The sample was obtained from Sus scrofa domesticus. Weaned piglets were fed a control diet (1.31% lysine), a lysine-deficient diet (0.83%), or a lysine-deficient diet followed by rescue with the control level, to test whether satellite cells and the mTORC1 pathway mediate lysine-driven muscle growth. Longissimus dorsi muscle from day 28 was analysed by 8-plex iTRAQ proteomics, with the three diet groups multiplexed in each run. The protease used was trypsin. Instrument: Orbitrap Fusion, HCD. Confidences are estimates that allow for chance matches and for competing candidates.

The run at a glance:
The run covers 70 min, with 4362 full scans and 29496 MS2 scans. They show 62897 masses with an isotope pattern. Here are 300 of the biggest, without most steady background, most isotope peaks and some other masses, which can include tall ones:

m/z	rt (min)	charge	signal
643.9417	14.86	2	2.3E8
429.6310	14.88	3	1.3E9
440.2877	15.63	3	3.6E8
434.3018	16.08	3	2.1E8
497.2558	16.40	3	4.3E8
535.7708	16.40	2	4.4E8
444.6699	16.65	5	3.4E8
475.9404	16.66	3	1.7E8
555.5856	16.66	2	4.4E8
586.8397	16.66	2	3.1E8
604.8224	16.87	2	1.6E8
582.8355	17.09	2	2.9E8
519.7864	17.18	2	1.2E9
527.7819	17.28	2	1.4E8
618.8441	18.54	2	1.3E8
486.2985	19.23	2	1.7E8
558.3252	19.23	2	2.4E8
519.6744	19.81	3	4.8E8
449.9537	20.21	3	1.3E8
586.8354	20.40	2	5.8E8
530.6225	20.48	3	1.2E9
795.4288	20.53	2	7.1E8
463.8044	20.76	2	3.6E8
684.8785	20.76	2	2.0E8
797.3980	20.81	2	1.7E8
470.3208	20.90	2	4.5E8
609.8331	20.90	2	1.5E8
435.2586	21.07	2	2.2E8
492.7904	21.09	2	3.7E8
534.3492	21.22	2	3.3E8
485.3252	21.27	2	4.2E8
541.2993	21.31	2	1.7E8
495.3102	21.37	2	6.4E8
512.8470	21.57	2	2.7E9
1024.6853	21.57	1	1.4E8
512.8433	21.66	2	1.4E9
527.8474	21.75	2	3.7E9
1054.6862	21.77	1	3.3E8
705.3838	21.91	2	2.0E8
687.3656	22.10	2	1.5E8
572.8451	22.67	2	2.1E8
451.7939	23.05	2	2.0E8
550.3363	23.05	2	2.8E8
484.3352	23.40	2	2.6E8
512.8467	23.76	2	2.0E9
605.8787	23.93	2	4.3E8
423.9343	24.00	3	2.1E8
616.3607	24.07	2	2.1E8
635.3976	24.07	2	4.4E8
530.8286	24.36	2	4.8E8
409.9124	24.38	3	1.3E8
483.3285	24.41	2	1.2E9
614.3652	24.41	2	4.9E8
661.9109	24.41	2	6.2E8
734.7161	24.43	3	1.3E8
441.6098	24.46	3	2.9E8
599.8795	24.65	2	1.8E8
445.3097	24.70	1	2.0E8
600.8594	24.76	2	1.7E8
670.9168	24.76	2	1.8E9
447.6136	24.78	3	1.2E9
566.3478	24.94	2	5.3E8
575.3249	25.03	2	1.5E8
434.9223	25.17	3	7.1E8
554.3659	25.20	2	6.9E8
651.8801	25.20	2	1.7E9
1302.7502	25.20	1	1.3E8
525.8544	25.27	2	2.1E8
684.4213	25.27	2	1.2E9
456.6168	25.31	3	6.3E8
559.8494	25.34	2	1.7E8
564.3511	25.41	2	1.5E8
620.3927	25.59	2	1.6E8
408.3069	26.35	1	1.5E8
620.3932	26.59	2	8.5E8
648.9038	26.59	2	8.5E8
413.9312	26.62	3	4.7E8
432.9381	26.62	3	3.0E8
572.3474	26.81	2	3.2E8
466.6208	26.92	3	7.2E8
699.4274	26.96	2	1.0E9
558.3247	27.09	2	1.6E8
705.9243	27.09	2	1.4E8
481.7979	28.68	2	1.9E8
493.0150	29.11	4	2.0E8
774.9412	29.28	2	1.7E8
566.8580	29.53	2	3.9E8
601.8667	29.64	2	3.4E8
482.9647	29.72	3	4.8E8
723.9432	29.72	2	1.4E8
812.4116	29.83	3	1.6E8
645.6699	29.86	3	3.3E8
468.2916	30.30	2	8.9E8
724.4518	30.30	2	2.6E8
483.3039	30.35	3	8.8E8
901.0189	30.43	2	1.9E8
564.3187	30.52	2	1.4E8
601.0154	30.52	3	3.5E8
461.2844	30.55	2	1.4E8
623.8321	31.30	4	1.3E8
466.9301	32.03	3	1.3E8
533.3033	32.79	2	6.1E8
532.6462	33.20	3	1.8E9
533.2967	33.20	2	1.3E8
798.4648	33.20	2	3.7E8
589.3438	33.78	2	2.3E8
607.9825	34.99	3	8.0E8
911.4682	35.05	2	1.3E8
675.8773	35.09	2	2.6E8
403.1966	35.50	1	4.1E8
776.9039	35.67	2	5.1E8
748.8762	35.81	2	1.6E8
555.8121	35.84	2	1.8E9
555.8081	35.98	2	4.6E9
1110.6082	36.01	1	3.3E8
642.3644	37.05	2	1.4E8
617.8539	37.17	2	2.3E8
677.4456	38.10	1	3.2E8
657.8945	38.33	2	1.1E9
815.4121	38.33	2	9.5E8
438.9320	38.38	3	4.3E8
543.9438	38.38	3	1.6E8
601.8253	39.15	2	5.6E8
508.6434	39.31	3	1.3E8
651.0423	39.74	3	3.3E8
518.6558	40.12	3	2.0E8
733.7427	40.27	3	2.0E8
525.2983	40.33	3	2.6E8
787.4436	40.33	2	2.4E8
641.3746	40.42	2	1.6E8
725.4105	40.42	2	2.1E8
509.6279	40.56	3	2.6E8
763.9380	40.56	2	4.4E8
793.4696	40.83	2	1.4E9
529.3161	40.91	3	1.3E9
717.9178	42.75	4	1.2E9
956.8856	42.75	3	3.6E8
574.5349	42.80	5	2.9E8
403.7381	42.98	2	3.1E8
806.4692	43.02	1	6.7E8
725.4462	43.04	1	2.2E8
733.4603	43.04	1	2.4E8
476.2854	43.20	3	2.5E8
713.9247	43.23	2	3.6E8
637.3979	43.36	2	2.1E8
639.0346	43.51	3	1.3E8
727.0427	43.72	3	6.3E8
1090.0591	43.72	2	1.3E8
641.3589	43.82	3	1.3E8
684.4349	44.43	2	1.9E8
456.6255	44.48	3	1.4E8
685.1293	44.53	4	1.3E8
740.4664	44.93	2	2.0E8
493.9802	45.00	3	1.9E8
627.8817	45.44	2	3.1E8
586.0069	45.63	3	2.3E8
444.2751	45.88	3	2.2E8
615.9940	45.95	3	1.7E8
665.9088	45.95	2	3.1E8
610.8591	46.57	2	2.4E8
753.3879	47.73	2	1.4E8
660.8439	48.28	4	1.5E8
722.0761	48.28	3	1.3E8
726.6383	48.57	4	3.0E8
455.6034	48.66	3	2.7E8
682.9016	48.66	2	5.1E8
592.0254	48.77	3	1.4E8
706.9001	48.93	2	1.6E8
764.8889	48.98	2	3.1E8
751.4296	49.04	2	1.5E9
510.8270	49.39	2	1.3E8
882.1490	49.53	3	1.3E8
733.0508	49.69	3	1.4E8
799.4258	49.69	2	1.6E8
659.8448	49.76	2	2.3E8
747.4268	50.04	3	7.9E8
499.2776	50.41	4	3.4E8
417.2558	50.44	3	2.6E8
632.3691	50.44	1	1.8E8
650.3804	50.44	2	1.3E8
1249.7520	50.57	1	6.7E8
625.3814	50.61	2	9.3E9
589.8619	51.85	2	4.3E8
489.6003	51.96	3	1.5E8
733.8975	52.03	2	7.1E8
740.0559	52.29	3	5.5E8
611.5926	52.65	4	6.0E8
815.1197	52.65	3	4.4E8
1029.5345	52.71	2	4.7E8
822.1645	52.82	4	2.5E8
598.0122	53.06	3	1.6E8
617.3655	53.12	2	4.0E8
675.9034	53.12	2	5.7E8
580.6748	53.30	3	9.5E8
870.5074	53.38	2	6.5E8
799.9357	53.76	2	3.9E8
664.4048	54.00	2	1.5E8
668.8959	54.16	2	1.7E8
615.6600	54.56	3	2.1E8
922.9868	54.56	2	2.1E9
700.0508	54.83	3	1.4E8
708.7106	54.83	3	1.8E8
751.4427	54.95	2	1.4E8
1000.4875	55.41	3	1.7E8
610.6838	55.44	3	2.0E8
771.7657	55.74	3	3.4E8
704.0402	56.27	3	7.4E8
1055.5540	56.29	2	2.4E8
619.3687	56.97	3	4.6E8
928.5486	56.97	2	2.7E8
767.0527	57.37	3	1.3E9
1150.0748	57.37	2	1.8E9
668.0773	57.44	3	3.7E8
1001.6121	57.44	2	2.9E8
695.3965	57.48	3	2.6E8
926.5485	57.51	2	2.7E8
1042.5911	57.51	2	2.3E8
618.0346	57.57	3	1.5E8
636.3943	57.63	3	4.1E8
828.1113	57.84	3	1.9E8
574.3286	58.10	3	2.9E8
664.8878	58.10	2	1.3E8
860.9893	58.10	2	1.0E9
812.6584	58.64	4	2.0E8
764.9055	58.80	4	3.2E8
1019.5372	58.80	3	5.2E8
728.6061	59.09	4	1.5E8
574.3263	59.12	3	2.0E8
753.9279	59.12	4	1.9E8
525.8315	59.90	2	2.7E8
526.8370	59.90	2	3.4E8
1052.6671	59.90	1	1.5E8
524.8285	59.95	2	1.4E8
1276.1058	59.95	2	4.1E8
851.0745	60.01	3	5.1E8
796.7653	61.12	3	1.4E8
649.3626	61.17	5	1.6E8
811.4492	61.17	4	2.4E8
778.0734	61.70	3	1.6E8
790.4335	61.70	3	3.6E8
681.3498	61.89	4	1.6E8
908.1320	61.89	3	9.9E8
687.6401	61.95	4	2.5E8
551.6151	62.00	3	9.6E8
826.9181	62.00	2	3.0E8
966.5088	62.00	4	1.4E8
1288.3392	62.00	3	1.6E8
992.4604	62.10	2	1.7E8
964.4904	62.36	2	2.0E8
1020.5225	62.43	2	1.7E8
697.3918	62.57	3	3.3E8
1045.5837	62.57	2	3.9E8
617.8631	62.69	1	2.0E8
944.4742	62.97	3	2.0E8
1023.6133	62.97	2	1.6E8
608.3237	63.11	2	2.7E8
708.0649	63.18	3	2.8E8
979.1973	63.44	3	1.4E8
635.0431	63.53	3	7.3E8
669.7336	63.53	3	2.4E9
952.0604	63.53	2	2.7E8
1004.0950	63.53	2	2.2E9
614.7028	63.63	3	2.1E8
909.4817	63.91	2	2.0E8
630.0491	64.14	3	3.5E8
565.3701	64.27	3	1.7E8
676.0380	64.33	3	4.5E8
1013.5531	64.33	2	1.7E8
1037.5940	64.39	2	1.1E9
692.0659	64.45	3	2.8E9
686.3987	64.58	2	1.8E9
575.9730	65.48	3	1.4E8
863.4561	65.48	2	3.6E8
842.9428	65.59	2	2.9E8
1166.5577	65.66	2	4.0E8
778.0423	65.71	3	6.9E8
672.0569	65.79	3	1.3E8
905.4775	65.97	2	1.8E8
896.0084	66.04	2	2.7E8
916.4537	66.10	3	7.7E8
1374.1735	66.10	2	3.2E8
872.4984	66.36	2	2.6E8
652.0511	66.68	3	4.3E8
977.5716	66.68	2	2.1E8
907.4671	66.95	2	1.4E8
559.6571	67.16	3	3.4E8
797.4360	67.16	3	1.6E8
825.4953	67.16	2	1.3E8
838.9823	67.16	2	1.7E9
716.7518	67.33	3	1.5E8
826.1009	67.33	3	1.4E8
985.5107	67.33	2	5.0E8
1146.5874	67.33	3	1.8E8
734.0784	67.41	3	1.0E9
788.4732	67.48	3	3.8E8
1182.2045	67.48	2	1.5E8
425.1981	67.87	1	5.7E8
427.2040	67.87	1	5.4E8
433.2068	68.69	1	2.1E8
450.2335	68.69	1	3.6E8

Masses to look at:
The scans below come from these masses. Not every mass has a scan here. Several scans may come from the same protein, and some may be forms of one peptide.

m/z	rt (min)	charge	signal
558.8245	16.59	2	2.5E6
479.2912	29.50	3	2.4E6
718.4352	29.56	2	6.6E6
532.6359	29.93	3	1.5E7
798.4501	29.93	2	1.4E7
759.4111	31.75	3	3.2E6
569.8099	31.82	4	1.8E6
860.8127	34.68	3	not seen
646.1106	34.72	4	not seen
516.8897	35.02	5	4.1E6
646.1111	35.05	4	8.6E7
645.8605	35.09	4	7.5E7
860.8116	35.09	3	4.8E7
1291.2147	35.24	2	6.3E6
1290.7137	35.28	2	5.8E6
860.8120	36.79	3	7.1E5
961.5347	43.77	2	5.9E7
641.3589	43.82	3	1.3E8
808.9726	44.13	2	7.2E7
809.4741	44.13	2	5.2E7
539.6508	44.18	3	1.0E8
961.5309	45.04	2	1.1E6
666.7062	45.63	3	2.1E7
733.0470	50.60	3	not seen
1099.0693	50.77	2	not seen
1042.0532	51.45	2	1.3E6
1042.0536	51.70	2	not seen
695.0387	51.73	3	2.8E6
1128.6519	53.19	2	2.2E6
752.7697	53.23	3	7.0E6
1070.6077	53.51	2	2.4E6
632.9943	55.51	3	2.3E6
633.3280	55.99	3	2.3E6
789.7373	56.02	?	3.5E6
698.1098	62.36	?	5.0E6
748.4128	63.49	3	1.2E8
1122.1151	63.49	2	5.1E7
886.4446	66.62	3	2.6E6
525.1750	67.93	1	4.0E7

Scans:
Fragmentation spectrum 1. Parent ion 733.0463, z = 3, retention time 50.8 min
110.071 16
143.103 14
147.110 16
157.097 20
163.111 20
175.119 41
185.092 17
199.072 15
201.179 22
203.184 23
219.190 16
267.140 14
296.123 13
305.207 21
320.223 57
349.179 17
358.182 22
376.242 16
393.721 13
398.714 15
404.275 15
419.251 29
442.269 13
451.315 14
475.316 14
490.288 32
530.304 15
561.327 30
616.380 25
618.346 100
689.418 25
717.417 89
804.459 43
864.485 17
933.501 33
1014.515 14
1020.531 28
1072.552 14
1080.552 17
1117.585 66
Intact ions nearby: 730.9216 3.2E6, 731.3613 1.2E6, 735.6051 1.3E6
Fragment assignments:
618.346  b4
717.417  b5
1117.585  y11
804.459  y8
175.119  y1
933.501  y9
490.288  b2
561.327  b3
419.251  b1
1020.531  y10
616.380  y6
689.418  a5
157.097  int GV
185.092  int PS
1080.552  b8
864.485  b6
393.721  y8-H2O^2+
Best candidate: (+304.21)-NAAGVFSEPSESTGAITVR
ID confidence: high, 98%
Protein: Titin (A0A480SN35)

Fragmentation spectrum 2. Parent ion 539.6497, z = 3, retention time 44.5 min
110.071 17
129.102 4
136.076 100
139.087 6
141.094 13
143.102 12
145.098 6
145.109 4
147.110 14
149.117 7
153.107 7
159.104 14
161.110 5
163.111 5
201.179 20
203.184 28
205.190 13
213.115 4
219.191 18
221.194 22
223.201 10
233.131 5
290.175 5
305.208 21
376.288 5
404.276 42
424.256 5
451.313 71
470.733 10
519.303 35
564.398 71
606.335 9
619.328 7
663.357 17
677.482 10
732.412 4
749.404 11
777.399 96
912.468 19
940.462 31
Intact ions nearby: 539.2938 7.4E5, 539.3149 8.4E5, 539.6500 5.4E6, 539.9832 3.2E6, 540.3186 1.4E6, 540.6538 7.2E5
Fragment assignments:
136.076  Imm-Y
777.399  b5
564.398  y2
451.313  y1
404.276  b1
519.303  b2
940.462  b6
305.208  whole tag
912.468  a6
663.357  b4
749.404  a5
677.482  y3
606.335  b3
376.288  a1
Best candidate: (+304.21)-VDSGNYILK(+304.21)
ID confidence: high, 99%
Protein: Titin (A0A480SN35)

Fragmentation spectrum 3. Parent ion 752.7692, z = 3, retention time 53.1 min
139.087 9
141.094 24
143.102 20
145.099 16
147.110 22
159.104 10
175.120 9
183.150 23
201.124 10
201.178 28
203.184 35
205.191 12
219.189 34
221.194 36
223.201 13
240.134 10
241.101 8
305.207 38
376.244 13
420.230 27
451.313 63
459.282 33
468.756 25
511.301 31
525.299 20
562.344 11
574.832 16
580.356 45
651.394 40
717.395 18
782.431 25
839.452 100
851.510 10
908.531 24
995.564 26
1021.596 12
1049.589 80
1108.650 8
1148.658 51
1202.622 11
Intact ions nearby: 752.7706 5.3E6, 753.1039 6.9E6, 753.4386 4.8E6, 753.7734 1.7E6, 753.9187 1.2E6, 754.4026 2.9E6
Fragment assignments:
839.452  b6
1049.589  b8
451.313  y1
1148.658  b9
580.356  y2
651.394  y3
459.282  b2
995.564  y7
782.431  b5
908.531  y6
1021.596  a8
562.344  y2-H2O
851.510  y5
201.124  int IS
1108.650  y8
Best candidate: (+304.21)-PGPPEGPIVISGVTAEK(+304.21)
ID confidence: high, 99%
Protein: Titin (A0A480SN35)

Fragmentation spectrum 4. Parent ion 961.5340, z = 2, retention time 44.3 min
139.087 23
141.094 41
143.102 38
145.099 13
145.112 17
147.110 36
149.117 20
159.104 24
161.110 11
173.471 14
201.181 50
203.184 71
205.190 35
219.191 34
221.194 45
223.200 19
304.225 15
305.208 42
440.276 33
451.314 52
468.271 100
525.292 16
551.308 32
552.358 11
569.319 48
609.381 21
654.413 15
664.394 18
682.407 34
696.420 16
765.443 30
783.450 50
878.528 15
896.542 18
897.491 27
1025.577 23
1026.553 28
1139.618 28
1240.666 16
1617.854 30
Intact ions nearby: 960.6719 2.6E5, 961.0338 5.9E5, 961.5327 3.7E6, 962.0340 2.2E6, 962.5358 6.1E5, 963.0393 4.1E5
Fragment assignments:
468.271  b1
451.314  y1
783.450  b4
569.319  b2
682.407  b3
440.276  a1
551.308  b2-H2O
765.443  b4-H2O
1139.618  b7
1026.553  y7
897.491  y6
1025.577  b6
609.381  y3
664.394  b3-H2O
896.542  b5
1240.666  y9
696.420  y4
654.413  a3
878.528  b5-H2O
552.358  y2
Best candidate: (+304.21)-YTLTLENSSGTK(+304.21)
ID confidence: high, 99%
Protein: Titin (A0A480SN35)

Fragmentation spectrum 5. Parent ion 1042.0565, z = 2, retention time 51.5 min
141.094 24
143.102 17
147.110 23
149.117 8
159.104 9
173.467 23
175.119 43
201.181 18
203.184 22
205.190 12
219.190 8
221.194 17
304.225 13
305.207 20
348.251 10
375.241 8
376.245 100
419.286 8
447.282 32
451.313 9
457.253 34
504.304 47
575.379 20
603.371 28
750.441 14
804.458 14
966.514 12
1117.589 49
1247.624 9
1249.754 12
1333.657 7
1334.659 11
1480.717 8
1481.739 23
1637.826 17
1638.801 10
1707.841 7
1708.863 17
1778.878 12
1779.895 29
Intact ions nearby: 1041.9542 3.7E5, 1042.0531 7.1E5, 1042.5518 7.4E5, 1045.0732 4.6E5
Relative to scan 1, this peptide measures about 114.02 Da lighter. Shared peaks include scan 1's y1, y8 and y11. Shifted by that mass: that scan's b8 to 966.514 (b7 here).
Fragment assignments:
376.245  b1
1117.589  y11
504.304  b3
175.119  y1
447.282  b2
603.371  b4
575.379  a4
1708.863  b15
804.458  y8
750.441  b5
966.514  b7
1334.659  y13 isotope
348.251  a1
419.286  a2
1480.717  y14
375.241  y3
1707.841  y17
1333.657  y13
Best candidate: (+304.21)-AAGVFSEPSESTGAITVR
ID confidence: high, 99%
Protein: Titin (A0A480SN35)

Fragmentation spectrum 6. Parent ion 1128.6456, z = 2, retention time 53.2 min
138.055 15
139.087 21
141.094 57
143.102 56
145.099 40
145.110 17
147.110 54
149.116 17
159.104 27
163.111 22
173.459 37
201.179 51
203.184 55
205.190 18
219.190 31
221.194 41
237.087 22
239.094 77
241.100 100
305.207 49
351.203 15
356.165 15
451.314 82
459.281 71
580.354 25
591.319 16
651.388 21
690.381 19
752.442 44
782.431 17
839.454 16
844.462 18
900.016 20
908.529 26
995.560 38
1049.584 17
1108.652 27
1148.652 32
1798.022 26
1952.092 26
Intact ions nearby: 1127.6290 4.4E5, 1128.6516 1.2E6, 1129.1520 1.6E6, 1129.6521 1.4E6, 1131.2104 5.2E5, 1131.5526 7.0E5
Same neutral mass as scan 3, in a different charge state and at about the same time. The peaks in common include that scan's b8, b9, y1, y2, y3, y6, y7 and y8.
Fragment assignments:
451.314  y1
459.281  b2
752.442  y4
995.560  y7
1148.652  b9
1108.652  y8
908.529  y6
1798.022  y15
580.354  y2
651.388  y3
782.431  b5
1049.584  b8
839.454  b6
Best candidate: (+304.21)-PGPPEGPIVISGVTAEK(+304.21)
ID confidence: high, 99%
Protein: Titin (A0A480SN35)

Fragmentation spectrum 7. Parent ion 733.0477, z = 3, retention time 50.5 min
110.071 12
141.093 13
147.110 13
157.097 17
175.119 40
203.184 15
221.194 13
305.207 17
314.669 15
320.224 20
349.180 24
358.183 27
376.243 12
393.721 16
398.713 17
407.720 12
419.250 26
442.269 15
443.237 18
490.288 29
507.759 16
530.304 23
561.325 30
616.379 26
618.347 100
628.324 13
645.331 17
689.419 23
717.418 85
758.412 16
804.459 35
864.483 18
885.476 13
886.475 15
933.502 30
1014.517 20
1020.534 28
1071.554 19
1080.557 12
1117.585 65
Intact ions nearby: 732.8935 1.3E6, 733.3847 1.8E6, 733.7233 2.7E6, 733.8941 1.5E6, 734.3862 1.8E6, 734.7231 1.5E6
The same precursor as scan 1 and at about the same time. The peaks in common include that scan's b6, b8, y1, y6, y8, y9, y10 and y11.
Fragment assignments:
618.347  b4
717.418  b5
1117.585  y11
175.119  y1
804.459  y8
933.502  y9
561.325  b3
490.288  b2
1020.534  y10
616.379  y6
419.250  b1
689.419  a5
864.483  b6
157.097  int GV
393.721  y8-H2O^2+
1080.557  b8
Best candidate: (+304.21)-NAAGVFSEPSESTGAITVR
ID confidence: high, 98%
Protein: Titin (A0A480SN35)

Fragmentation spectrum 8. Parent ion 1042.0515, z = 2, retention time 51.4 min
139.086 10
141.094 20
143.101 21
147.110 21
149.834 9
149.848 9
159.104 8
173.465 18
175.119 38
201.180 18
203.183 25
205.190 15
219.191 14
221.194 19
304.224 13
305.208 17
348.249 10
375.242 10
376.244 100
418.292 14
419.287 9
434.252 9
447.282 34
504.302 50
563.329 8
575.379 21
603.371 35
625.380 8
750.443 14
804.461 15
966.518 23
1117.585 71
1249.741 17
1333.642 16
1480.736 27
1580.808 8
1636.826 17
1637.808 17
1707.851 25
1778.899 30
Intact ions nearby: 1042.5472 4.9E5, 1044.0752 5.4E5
Same precursor as scan 5 and at about the same time. The peaks in common include that scan's b7, y1, y3, y8, y11, y13, y14 and y17.
Fragment assignments:
376.244  b1
1117.585  y11
504.302  b3
175.119  y1
603.371  b4
447.282  b2
1480.736  y14
1707.851  y17
966.518  b7
575.379  a4
1636.826  y16
1333.642  y13
804.461  y8
750.443  b5
348.249  a1
375.242  y3
419.287  a2
Best candidate: (+304.21)-AAGVFSEPSESTGAITVR
ID confidence: high, 99%
Protein: Titin (A0A480SN35)

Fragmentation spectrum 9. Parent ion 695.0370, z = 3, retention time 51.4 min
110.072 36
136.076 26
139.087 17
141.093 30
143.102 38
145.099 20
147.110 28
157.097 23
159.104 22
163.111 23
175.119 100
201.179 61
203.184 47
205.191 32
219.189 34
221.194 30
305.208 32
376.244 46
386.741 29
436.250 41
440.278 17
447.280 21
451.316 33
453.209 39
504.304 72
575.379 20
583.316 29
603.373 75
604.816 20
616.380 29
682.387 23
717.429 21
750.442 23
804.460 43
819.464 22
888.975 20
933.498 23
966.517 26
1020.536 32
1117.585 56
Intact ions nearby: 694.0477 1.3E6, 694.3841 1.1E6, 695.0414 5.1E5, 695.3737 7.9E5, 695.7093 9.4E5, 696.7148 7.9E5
Same neutral mass as scan 8, in a different charge state and at about the same time. The peaks in common include that scan's b2, b3, b4, b5, b7, y1, y8 and y11.
Fragment assignments:
175.119  y1
603.373  b4
504.304  b3
1117.585  y11
376.244  b1
804.460  y8
1020.536  y10
616.380  y6
966.517  b7
933.498  y9
157.097  int GV
750.442  b5
819.464  b6-H2O
447.280  b2
717.429  y7
575.379  a4
Best candidate: (+304.21)-AAGVFSEPSESTGAITVR
ID confidence: high, 99%
Protein: Titin (A0A480SN35)

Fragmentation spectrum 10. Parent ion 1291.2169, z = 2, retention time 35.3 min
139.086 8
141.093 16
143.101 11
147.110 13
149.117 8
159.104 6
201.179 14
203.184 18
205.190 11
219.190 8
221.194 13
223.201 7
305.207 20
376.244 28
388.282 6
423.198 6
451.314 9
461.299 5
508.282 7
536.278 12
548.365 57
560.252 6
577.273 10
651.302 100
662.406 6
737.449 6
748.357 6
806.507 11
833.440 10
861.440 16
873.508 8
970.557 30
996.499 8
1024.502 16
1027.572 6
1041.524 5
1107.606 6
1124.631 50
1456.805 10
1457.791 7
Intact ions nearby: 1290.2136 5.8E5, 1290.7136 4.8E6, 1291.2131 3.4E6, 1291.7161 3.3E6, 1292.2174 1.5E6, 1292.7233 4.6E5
Fragment assignments:
651.302  b3
548.365  y2
1124.631  y8
970.557  y6
376.244  b1
1024.502  b6
861.440  b5
536.278  b2
806.507  int PIYK(+304.21)
577.273  int PGPPNN
1456.805  b7
833.440  a5
451.314  y1
873.508  y5
508.282  a2
748.357  b4
1107.606  y8-NH3
1027.572  y7
423.198  int PPNN
662.406  y3
Best candidate: (+304.21)-AC(+57.02)DPIYK(+304.21)PGPPNNPK(+304.21) picked at isotope +1
ID confidence: high, 99%
Protein: Titin (A0A480SN35)

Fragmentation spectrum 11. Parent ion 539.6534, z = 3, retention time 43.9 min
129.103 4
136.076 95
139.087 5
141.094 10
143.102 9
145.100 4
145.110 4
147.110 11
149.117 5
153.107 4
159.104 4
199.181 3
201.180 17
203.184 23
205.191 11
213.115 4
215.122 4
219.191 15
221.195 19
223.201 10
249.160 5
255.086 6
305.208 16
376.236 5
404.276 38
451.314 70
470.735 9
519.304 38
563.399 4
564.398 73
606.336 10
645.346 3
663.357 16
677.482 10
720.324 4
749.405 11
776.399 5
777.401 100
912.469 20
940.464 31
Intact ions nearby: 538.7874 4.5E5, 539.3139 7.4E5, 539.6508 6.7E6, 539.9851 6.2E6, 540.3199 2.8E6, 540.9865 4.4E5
The same precursor as scan 2. Shared peaks include scan 2's b2, b3, b4, b5, b6, y1, y2 and y3.
Fragment assignments:
777.401  b5
136.076  Imm-Y
564.398  y2
451.314  y1
519.304  b2
404.276  b1
940.464  b6
912.469  a6
663.357  b4
749.405  a5
677.482  y3
606.336  b3
645.346  b4-H2O
Best candidate: (+304.21)-VDSGNYILK(+304.21)
ID confidence: high, 99%
Protein: Titin (A0A480SN35)

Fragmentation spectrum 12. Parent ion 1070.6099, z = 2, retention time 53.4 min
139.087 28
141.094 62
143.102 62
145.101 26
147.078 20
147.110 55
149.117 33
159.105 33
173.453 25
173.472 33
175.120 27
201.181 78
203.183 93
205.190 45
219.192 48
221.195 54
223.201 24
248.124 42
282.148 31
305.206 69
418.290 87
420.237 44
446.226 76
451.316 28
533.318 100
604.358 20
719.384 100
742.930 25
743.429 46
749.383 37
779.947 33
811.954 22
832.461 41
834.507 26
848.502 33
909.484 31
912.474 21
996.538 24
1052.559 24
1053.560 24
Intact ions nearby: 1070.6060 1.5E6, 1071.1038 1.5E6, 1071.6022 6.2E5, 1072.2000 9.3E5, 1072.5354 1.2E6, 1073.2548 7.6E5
Fragment assignments:
719.384  b4
533.318  b2
418.290  b1
446.226  y4
248.124  y2
832.461  b5
742.930  b8^2+
1053.560  b7 isotope
1052.559  b7
604.358  b3
147.078  y1
Best candidate: (+304.21)-IDADIYGK(+304.21)PIPTTQ
ID confidence: high, 99%
Protein: Titin (A0A480SN35)

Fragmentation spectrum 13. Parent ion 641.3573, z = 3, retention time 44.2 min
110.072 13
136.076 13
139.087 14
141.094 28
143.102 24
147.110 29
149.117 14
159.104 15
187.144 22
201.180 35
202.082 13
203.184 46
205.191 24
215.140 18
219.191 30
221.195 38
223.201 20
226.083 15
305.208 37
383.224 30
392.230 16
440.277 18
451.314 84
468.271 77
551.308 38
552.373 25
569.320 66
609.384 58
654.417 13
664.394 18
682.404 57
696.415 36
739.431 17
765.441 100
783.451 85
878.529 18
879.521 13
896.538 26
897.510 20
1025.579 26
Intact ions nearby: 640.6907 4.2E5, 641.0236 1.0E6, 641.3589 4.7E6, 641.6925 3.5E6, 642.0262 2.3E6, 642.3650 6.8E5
Same neutral mass as scan 4, in a different charge state and at about the same time. Shared peaks include scan 4's b2, b3, b4, b5, b6, y1, y3 and y4.
Fragment assignments:
765.441  b4-H2O
783.451  b4
451.314  y1
468.271  b1
569.320  b2
609.384  y3
682.404  b3
551.308  b2-H2O
696.415  y4
383.224  y5-H2O^2+
896.538  b5
1025.579  b6
552.373  y2
187.144  int TL-CO
664.394  b3-H2O
215.140  int TL
878.529  b5-H2O
440.277  a1
392.230  y5^2+
136.076  Imm-Y
202.082  int NS
654.417  a3
Best candidate: (+304.21)-YTLTLENSSGTK(+304.21)
ID confidence: high, 99%
Protein: Titin (A0A480SN35)

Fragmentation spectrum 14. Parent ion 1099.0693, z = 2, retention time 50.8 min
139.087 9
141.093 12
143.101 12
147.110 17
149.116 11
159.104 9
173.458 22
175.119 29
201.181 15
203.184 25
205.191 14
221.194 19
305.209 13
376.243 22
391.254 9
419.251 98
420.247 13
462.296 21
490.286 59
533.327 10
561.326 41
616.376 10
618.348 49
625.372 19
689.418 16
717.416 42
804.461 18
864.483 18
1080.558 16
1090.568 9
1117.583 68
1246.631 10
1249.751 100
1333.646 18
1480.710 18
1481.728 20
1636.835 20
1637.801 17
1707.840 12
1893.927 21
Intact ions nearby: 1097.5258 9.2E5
Same neutral mass as scan 7, at another charge and at about the same time. Recurring here: that scan's b4, b5, b6, b8, y1, y6, y8 and y11.
Fragment assignments:
419.251  b1
1117.583  y11
490.286  b2
618.348  b4
717.416  b5
561.326  b3
175.119  y1
462.296  a2
1636.835  y16
1333.646  y13
1480.710  b12
804.461  y8
864.483  b6
1080.558  b8
689.418  a5
305.209  whole tag
1707.840  y17
533.327  a3
1246.631  y12
616.376  y6
391.254  a1
1090.568  precursor-NH3^2+
Best candidate: (+304.21)-NAAGVFSEPSESTGAITVR
ID confidence: high, 99%
Protein: Titin (A0A480SN35)

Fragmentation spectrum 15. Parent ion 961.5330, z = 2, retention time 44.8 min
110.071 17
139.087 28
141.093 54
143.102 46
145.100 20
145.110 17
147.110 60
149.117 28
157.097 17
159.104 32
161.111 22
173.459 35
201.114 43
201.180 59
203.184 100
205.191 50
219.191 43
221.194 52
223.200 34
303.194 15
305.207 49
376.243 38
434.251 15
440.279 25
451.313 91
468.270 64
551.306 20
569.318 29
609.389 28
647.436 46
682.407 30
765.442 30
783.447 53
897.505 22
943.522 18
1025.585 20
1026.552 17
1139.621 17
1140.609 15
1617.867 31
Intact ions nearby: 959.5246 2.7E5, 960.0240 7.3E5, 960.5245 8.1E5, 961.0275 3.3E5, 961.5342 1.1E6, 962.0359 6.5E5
The same neutral mass as scan 13, at another charge. The peaks in common include that scan's b1, b2, b3, b4, b6, y1 and y3.
Fragment assignments:
451.313  y1
468.270  b1
783.447  b4
765.442  b4-H2O
682.407  b3
569.318  b2
609.389  y3
440.279  a1
897.505  y6
1025.585  b6
551.306  b2-H2O
1026.552  y7
1139.621  b7
Best candidate: (+304.21)-YTLTLENSSGTK(+304.21)
ID confidence: high, 99%
Protein: Titin (A0A480SN35)

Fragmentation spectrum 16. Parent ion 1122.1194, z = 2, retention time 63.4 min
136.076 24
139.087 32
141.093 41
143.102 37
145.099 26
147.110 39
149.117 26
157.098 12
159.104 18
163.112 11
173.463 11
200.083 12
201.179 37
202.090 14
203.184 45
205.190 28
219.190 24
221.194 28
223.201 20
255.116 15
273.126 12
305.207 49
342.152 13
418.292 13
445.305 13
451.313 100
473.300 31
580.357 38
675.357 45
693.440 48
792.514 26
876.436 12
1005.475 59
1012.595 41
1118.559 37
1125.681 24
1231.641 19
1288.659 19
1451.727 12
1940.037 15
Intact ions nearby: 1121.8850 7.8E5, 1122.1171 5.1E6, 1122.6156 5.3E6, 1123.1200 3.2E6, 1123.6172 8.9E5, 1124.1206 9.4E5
Fragment assignments:
451.313  y1
1005.475  b8
693.440  y3
675.357  b4
1012.595  y6
580.357  y2
1118.559  b9
473.300  b2
792.514  y4
1125.681  y7
136.076  Imm-Y
1288.659  b11
1231.641  b10
445.305  a2
1451.727  b12
876.436  b7
Best candidate: (+304.21)-PASDGGSEILGYVLEK(+304.21)
ID confidence: high, 99%
Protein: Titin (A0A480SN35)

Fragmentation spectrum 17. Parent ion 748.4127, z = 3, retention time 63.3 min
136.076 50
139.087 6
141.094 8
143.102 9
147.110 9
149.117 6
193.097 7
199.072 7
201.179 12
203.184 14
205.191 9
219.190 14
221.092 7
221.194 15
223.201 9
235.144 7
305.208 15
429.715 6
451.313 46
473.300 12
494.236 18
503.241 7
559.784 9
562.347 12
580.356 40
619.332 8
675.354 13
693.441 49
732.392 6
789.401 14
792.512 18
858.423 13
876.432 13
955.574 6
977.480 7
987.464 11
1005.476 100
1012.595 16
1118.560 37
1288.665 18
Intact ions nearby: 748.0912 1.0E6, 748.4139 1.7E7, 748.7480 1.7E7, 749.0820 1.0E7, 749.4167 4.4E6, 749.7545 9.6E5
The same neutral mass as scan 16, in a different charge state and at about the same time. Shared peaks include that scan's b8, b9, b11, y1, y2, y3, y4 and y6.
Fragment assignments:
1005.476  b8
136.076  Imm-Y
693.441  y3
451.313  y1
580.356  y2
1118.560  b9
792.512  y4
1288.665  b11
1012.595  y6
789.401  b6
675.354  b4
876.432  b7
858.423  b7-H2O
473.300  b2
562.347  y2-H2O
987.464  b8-H2O
977.480  a8
221.092  int GY
193.097  int GY-CO
955.574  y5
Best candidate: (+304.21)-PASDGGSEILGYVLEK(+304.21)
ID confidence: high, 99%
Protein: Titin (A0A480SN35)

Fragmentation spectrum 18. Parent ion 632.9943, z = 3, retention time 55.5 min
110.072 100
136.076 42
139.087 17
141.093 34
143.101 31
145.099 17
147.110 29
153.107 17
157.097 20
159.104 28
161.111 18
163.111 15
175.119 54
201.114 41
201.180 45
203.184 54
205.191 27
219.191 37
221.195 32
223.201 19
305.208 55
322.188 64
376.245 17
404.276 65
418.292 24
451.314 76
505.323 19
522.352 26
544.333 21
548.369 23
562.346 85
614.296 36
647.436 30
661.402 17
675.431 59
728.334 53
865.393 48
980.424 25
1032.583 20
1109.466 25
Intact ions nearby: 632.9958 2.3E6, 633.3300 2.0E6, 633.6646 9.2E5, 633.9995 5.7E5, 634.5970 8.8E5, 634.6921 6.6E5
Fragment assignments:
110.072  Imm-H
562.346  b3
404.276  b1
322.188  y2
675.431  b4
175.119  y1
728.334  y5
865.393  y6
136.076  Imm-Y
614.296  y4
647.436  a4
980.424  y7
1109.466  y8
544.333  b3-H2O
1032.583  b7
505.323  b2
Best candidate: (+304.21)-VTGLLEN(+0.98)HNYEFR
ID confidence: high, 99%
Protein: Titin (A0A480SN35)

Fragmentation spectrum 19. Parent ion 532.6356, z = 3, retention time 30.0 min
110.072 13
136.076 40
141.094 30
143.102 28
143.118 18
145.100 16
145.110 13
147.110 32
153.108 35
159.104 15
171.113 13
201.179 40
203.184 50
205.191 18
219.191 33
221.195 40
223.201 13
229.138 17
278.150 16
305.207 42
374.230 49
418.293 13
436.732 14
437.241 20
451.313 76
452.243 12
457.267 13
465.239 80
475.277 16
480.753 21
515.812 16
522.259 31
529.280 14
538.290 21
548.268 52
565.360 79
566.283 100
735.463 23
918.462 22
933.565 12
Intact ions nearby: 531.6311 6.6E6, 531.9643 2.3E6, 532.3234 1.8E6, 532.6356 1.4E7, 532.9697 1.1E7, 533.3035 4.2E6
Fragment assignments:
566.283  b2
465.239  b1
565.360  y2
451.313  y1
735.463  y4
918.462  b6
538.290  a2
437.241  a1
515.812  y7^2+
933.565  y6
Best candidate: (+304.21)-C(+57.02)TPPTGINK(+304.21)
ID confidence: high, 99%
Protein: Titin (A0A480SN35)

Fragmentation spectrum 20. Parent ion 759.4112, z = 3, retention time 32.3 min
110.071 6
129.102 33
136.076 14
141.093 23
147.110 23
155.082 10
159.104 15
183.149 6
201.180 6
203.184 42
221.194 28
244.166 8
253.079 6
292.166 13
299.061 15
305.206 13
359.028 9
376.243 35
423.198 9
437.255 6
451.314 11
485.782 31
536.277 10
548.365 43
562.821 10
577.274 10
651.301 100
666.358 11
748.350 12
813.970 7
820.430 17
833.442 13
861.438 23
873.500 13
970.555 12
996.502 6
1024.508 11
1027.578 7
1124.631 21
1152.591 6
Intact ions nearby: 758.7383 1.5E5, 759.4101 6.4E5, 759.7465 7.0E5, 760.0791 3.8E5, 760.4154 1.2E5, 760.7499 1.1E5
Fragment assignments:
548.365  y2
485.782  y6^2+
1124.631  y8
136.076  Imm-Y
873.500  y5
970.555  y6
451.314  y1
562.821  y8^2+
423.198  int PPNN
1027.578  y7
437.255  y5^2+
1152.591  b7
Best candidate: AC(+57.02)DPIYK(+304.21)PGPPNNPK(+304.21)
ID confidence: fairly high, 90%
Protein: Titin (A0A480SN35)

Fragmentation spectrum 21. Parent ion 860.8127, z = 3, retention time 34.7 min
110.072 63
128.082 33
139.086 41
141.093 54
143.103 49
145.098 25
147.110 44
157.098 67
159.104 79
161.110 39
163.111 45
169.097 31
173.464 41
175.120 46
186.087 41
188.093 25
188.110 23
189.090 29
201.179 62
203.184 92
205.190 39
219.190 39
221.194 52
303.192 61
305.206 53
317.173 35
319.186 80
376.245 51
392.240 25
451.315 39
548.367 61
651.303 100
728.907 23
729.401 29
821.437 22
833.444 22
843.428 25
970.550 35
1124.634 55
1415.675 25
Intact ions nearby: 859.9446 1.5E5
Against scan 20, the neutral mass is about 304.20 Da heavier. Shared peaks include that scan's y1, y2, y6 and y8.
Fragment assignments:
651.303  b3
548.367  y2
1124.634  y8
376.245  b1
451.315  y1
970.550  y6
843.428  b5-H2O
728.907  b7^2+
Best candidate: (+304.21)-AC(+57.02)DPIYK(+304.21)PGPPNNPK(+304.21)
ID confidence: fairly high, 90%
Protein: Titin (A0A480SN35)

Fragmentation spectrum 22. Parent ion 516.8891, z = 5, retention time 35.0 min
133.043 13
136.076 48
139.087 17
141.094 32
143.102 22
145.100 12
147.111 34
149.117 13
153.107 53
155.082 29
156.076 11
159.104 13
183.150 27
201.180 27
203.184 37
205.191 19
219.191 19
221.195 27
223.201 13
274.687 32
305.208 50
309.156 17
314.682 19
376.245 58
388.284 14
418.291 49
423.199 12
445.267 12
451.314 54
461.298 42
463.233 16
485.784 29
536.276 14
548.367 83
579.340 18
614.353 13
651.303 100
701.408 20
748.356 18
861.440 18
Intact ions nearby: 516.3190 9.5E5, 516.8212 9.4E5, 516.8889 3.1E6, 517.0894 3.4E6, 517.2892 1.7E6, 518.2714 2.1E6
The same neutral mass as scan 21, in a different charge state and at about the same time. Recurring here: scan 21's b1, b3, y1 and y2.
Fragment assignments:
651.303  b3
548.367  y2
376.245  b1
451.314  y1
136.076  Imm-Y
274.687  y2^2+
485.784  y6^2+
861.440  b5
748.356  b4
309.156  int PPN
536.276  b2
133.043  Imm-C(cam)
Best candidate: (+304.21)-AC(+57.02)DPIYK(+304.21)PGPPNNPK(+304.21)
ID confidence: high, 99%
Protein: Titin (A0A480SN35)

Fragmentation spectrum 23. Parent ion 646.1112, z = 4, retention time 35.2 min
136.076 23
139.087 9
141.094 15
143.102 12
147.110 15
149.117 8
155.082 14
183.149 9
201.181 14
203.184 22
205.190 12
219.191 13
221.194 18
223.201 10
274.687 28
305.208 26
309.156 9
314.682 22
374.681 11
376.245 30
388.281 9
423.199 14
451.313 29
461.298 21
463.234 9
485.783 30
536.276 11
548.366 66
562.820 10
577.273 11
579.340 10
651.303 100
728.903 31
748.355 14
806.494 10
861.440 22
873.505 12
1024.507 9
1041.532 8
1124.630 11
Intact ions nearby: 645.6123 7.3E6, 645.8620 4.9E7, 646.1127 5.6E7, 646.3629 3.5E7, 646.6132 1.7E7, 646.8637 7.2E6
Fragment assignments:
651.303  b3
548.366  y2
728.903  b7^2+
485.783  y6^2+
376.245  b1
451.313  y1
274.687  y2^2+
136.076  Imm-Y
861.440  b5
155.082  int PG
748.355  b4
873.505  y5
1124.630  y8
577.273  int PGPPNN
536.276  b2
562.820  y8^2+
309.156  int PPN
1024.507  b6
Best candidate: (+304.21)-AC(+57.02)DPIYK(+304.21)PGPPNNPK(+304.21) picked at isotope +1
ID confidence: high, 99%
Protein: Titin (A0A480SN35)

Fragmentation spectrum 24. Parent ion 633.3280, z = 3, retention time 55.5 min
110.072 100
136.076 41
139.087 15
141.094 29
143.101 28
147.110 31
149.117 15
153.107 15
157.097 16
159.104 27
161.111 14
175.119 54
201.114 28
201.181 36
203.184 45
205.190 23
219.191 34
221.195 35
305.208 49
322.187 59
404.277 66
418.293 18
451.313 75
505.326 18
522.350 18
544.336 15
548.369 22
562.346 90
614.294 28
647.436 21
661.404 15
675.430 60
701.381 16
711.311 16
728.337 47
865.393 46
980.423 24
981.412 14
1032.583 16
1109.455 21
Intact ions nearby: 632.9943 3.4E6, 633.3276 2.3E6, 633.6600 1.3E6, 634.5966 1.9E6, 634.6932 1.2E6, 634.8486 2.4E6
Fragment assignments:
110.072  Imm-H
562.346  b3
404.277  b1
675.430  b4
322.187  y2
175.119  y1
728.337  y5
865.393  y6
136.076  Imm-Y
614.294  y4
980.423  y7
647.436  a4
1109.455  y8
505.326  b2
711.311  y5-NH3
1032.583  b7
544.336  b3-H2O
Best candidate: (+304.21)-VTGLLEN(+0.98)HNYEFR picked at isotope +1
ID confidence: fairly high, 90%
Protein: Titin (A0A480SN35)

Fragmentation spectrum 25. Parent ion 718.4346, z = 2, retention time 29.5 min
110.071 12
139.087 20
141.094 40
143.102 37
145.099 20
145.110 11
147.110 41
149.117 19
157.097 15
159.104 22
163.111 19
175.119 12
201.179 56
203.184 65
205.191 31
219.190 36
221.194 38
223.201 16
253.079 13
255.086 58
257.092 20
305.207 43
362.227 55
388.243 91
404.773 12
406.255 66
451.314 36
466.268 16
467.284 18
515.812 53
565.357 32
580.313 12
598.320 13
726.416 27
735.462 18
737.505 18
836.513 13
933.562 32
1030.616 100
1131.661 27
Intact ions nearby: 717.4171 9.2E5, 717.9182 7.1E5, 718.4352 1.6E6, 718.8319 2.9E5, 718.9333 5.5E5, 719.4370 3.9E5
Against scan 19, the neutral mass is about 160.03 Da lighter. Recurring here: scan 19's y1, y2, y4, y6 and y7^2+. Moved by the same mass: scan 19's b2 to 406.255 (b1 here).
Fragment assignments:
1030.616  y7
406.255  b1
515.812  y7^2+
451.314  y1
565.357  y2
933.562  y6
735.462  y4
467.284  y6^2+
836.513  y5
Best candidate: (+304.21)-TPPTGINK(+304.21)
ID confidence: high, 99%
Protein: Titin (A0A480SN35)

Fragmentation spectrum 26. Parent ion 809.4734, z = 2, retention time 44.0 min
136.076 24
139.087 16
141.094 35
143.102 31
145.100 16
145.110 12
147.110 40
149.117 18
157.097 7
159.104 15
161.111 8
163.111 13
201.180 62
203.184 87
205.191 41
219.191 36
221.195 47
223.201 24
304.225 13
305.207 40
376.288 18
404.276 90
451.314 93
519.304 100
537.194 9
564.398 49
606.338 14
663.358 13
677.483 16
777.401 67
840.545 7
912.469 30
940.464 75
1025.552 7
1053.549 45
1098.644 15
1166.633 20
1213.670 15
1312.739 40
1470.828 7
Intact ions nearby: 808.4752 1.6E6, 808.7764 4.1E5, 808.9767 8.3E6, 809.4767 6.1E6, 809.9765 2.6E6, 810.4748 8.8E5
Fragment assignments:
519.304  b2
451.314  y1
404.276  b1
940.464  b6
777.401  b5
564.398  y2
1053.549  b7
912.469  a6
136.076  Imm-Y
1166.633  b8
376.288  a1
677.483  y3
1213.670  y8
1098.644  y7
606.338  b3
663.358  b4
1025.552  a7
840.545  y4
Best candidate: (+304.21)-VDSGNYILK(+304.21) picked at isotope +1
ID confidence: high, 99%
Protein: Titin (A0A480SN35)

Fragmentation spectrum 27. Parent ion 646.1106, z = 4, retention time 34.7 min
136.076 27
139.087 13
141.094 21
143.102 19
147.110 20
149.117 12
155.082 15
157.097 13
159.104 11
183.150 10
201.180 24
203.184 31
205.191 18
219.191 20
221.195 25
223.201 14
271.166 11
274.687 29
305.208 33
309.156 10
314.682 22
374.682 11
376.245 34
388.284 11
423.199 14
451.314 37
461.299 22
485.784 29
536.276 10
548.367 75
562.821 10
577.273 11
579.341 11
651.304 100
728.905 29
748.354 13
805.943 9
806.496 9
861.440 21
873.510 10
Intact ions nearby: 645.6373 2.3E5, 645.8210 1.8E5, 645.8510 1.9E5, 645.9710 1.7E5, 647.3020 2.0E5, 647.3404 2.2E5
Fragment assignments:
651.304  b3
548.367  y2
451.314  y1
376.245  b1
728.905  b7^2+
274.687  y2^2+
485.784  y6^2+
136.076  Imm-Y
861.440  b5
155.082  int PG
423.199  int PPNN
748.354  b4
577.273  int PGPPNN
873.510  y5
309.156  int PPN
536.276  b2
562.821  y8^2+
805.943  b9^2+
Best candidate: (+304.21)-AC(+57.02)DPIYK(+304.21)PGPPNNPK(+304.21) picked at isotope +1
ID confidence: high, 99%
Protein: Titin (A0A480SN35)

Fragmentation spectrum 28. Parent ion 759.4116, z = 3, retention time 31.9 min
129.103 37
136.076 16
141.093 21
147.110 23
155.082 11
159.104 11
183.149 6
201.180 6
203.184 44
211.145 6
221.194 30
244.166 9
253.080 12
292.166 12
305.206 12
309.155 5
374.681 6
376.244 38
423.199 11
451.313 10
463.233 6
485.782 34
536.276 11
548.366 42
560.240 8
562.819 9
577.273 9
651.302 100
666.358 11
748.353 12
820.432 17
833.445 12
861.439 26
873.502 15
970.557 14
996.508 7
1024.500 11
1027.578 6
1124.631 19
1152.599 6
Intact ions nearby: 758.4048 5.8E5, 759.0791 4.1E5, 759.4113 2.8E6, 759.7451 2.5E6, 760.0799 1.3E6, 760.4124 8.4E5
Same precursor as scan 20 and at about the same time. The peaks in common include that scan's y1, y2, y5, y6, y6^2+, y7, y8 and y8^2+.
Fragment assignments:
548.366  y2
485.782  y6^2+
1124.631  y8
136.076  Imm-Y
873.502  y5
970.557  y6
423.199  int PPNN
451.313  y1
562.819  y8^2+
577.273  int PGPPNN
1027.578  y7
1152.599  b7
309.155  int PPN
Best candidate: AC(+57.02)DPIYK(+304.21)PGPPNNPK(+304.21)
ID confidence: fairly high, 90%
Protein: Titin (A0A480SN35)

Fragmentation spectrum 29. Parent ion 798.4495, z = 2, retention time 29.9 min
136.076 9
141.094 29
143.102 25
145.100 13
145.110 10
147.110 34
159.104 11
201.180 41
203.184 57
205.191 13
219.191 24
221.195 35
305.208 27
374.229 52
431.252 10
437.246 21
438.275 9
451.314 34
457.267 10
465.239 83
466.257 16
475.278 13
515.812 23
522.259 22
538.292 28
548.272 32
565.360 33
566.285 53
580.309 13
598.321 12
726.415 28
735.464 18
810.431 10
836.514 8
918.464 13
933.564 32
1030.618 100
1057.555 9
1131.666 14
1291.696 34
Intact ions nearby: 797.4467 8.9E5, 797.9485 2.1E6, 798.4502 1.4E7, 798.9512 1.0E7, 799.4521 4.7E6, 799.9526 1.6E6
The same neutral mass as scan 19, at another charge and at about the same time. Shared peaks include scan 19's b1, b2, b6, y1, y2, y4, y6 and y7^2+.
Fragment assignments:
1030.618  y7
465.239  b1
566.285  b2
451.314  y1
565.360  y2
933.564  y6
538.292  a2
515.812  y7^2+
437.246  a1
735.464  y4
1131.666  y8
918.464  b6
580.309  int PPTGIN
836.514  y5
Best candidate: (+304.21)-C(+57.02)TPPTGINK(+304.21)
ID confidence: high, 99%
Protein: Titin (A0A480SN35)

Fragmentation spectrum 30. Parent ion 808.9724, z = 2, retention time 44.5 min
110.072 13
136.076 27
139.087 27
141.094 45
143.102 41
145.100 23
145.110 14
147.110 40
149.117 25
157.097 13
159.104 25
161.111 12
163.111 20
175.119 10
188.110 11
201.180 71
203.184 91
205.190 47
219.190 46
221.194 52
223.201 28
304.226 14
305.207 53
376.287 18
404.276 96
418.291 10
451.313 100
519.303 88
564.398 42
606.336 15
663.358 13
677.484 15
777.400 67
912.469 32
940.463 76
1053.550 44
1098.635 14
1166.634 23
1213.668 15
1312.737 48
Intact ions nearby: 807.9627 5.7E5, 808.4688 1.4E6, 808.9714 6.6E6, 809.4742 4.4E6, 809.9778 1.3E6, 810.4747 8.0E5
Same neutral mass as scan 2, at another charge and at about the same time. Shared peaks include that scan's b2, b3, b4, b5, b6, y1, y2 and y3.
Fragment assignments:
451.313  y1
404.276  b1
519.303  b2
940.463  b6
777.400  b5
1053.550  b7
564.398  y2
912.469  a6
136.076  Imm-Y
1166.634  b8
376.287  a1
677.484  y3
1213.668  y8
606.336  b3
1098.635  y7
663.358  b4
Best candidate: (+304.21)-VDSGNYILK(+304.21)
ID confidence: high, 99%
Protein: Titin (A0A480SN35)

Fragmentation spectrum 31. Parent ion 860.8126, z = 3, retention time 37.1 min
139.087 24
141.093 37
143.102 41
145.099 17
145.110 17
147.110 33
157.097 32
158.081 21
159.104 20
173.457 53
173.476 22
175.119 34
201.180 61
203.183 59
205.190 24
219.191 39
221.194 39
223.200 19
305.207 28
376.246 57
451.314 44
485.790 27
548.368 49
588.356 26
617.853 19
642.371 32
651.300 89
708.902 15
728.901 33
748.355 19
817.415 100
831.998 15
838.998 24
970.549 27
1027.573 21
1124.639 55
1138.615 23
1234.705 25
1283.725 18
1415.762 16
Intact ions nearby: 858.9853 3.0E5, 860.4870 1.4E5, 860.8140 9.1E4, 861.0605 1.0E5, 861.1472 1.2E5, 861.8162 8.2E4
The same precursor as scan 21, but 2 min later. Shared peaks include scan 21's b1, b3, b7^2+, y1, y2, y6 and y8.
Fragment assignments:
651.300  b3
376.246  b1
1124.639  y8
548.368  y2
451.314  y1
728.901  b7^2+
970.549  y6
1027.573  y7
748.355  b4
Best candidate: (+304.21)-AC(+57.02)DPIYK(+304.21)PGPPNNPK(+304.21)
ID confidence: high, 99%
Protein: Titin (A0A480SN35)

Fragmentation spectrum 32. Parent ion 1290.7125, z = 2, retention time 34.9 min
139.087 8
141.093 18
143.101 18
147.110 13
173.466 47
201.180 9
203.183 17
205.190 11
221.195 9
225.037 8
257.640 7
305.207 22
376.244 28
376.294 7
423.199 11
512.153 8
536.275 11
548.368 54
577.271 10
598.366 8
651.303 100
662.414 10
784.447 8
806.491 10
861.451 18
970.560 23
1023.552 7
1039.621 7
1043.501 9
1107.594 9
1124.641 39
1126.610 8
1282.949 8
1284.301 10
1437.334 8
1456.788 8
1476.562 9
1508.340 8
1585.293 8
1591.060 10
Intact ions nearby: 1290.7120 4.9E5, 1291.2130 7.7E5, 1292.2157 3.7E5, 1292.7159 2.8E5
Same neutral mass as scan 22, at another charge and at about the same time. The peaks in common include scan 22's b1, b2, b3, b5 and y2.
Fragment assignments:
651.303  b3
548.368  y2
1124.641  y8
376.244  b1
970.560  y6
861.451  b5
536.275  b2
423.199  int PPNN
577.271  int PGPPNN
662.414  y3
1107.594  y8-NH3
1456.788  b7
Best candidate: (+304.21)-AC(+57.02)DPIYK(+304.21)PGPPNNPK(+304.21)
ID confidence: high, 99%
Protein: Titin (A0A480SN35)

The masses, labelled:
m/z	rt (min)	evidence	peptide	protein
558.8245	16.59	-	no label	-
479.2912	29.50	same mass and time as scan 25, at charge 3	(+304.21)-TPPTGINK(+304.21)	Titin (A0A480SN35)
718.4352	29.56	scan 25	(+304.21)-TPPTGINK(+304.21)	Titin (A0A480SN35)
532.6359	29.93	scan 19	(+304.21)-C(+57.02)TPPTGINK(+304.21)	Titin (A0A480SN35)
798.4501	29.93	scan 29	(+304.21)-C(+57.02)TPPTGINK(+304.21)	Titin (A0A480SN35)
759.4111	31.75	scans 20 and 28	AC(+57.02)DPIYK(+304.21)PGPPNNPK(+304.21)	Titin (A0A480SN35)
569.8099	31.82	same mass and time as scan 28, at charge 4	AC(+57.02)DPIYK(+304.21)PGPPNNPK(+304.21)	Titin (A0A480SN35)
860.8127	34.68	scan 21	(+304.21)-AC(+57.02)DPIYK(+304.21)PGPPNNPK(+304.21)	Titin (A0A480SN35)
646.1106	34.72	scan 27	(+304.21)-AC(+57.02)DPIYK(+304.21)PGPPNNPK(+304.21) picked at isotope +1	Titin (A0A480SN35)
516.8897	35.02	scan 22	(+304.21)-AC(+57.02)DPIYK(+304.21)PGPPNNPK(+304.21)	Titin (A0A480SN35)
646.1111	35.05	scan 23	(+304.21)-AC(+57.02)DPIYK(+304.21)PGPPNNPK(+304.21) picked at isotope +1	Titin (A0A480SN35)
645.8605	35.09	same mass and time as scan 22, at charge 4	(+304.21)-AC(+57.02)DPIYK(+304.21)PGPPNNPK(+304.21)	Titin (A0A480SN35)
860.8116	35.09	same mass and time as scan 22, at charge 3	(+304.21)-AC(+57.02)DPIYK(+304.21)PGPPNNPK(+304.21)	Titin (A0A480SN35)
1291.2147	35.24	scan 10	(+304.21)-AC(+57.02)DPIYK(+304.21)PGPPNNPK(+304.21) picked at isotope +1	Titin (A0A480SN35)
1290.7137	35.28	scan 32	(+304.21)-AC(+57.02)DPIYK(+304.21)PGPPNNPK(+304.21)	Titin (A0A480SN35)
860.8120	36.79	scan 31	(+304.21)-AC(+57.02)DPIYK(+304.21)PGPPNNPK(+304.21)	Titin (A0A480SN35)
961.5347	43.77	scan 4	(+304.21)-YTLTLENSSGTK(+304.21)	Titin (A0A480SN35)
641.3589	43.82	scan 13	(+304.21)-YTLTLENSSGTK(+304.21)	Titin (A0A480SN35)
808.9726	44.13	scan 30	(+304.21)-VDSGNYILK(+304.21)	Titin (A0A480SN35)
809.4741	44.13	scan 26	(+304.21)-VDSGNYILK(+304.21) picked at isotope +1	Titin (A0A480SN35)
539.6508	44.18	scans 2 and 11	(+304.21)-VDSGNYILK(+304.21)	Titin (A0A480SN35)
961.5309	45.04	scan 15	(+304.21)-YTLTLENSSGTK(+304.21)	Titin (A0A480SN35)
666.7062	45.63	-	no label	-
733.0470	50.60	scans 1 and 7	(+304.21)-NAAGVFSEPSESTGAITVR	Titin (A0A480SN35)
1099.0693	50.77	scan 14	(+304.21)-NAAGVFSEPSESTGAITVR	Titin (A0A480SN35)
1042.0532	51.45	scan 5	(+304.21)-AAGVFSEPSESTGAITVR	Titin (A0A480SN35)
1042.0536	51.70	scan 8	(+304.21)-AAGVFSEPSESTGAITVR	Titin (A0A480SN35)
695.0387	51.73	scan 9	(+304.21)-AAGVFSEPSESTGAITVR	Titin (A0A480SN35)
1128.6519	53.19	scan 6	(+304.21)-PGPPEGPIVISGVTAEK(+304.21)	Titin (A0A480SN35)
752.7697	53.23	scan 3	(+304.21)-PGPPEGPIVISGVTAEK(+304.21)	Titin (A0A480SN35)
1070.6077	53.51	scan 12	(+304.21)-IDADIYGK(+304.21)PIPTTQ	Titin (A0A480SN35)
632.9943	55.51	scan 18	(+304.21)-VTGLLEN(+0.98)HNYEFR	Titin (A0A480SN35)
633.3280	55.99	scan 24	(+304.21)-VTGLLEN(+0.98)HNYEFR picked at isotope +1	Titin (A0A480SN35)
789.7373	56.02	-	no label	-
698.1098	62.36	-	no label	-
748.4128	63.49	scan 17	(+304.21)-PASDGGSEILGYVLEK(+304.21)	Titin (A0A480SN35)
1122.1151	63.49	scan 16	(+304.21)-PASDGGSEILGYVLEK(+304.21)	Titin (A0A480SN35)
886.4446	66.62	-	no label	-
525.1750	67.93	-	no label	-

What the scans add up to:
- Scans 1, 2, 3, 4, 5, 6, 7, 8, 9, 10, 11, 12, 13, 14, 15, 16, 17, 18, 19, 20, 21, 22, 23, 24, 25, 26, 27, 28, 29, 30, 31 and 32: 11 peptides of Titin (A0A480SN35). These scans cover residues 17292-17310, 17338-17351, 17384-17392, 17412-17428, 17535-17550, 17573-17585, 17606-17620, 17662-17670 and 17786-17797 of its 28113 residues.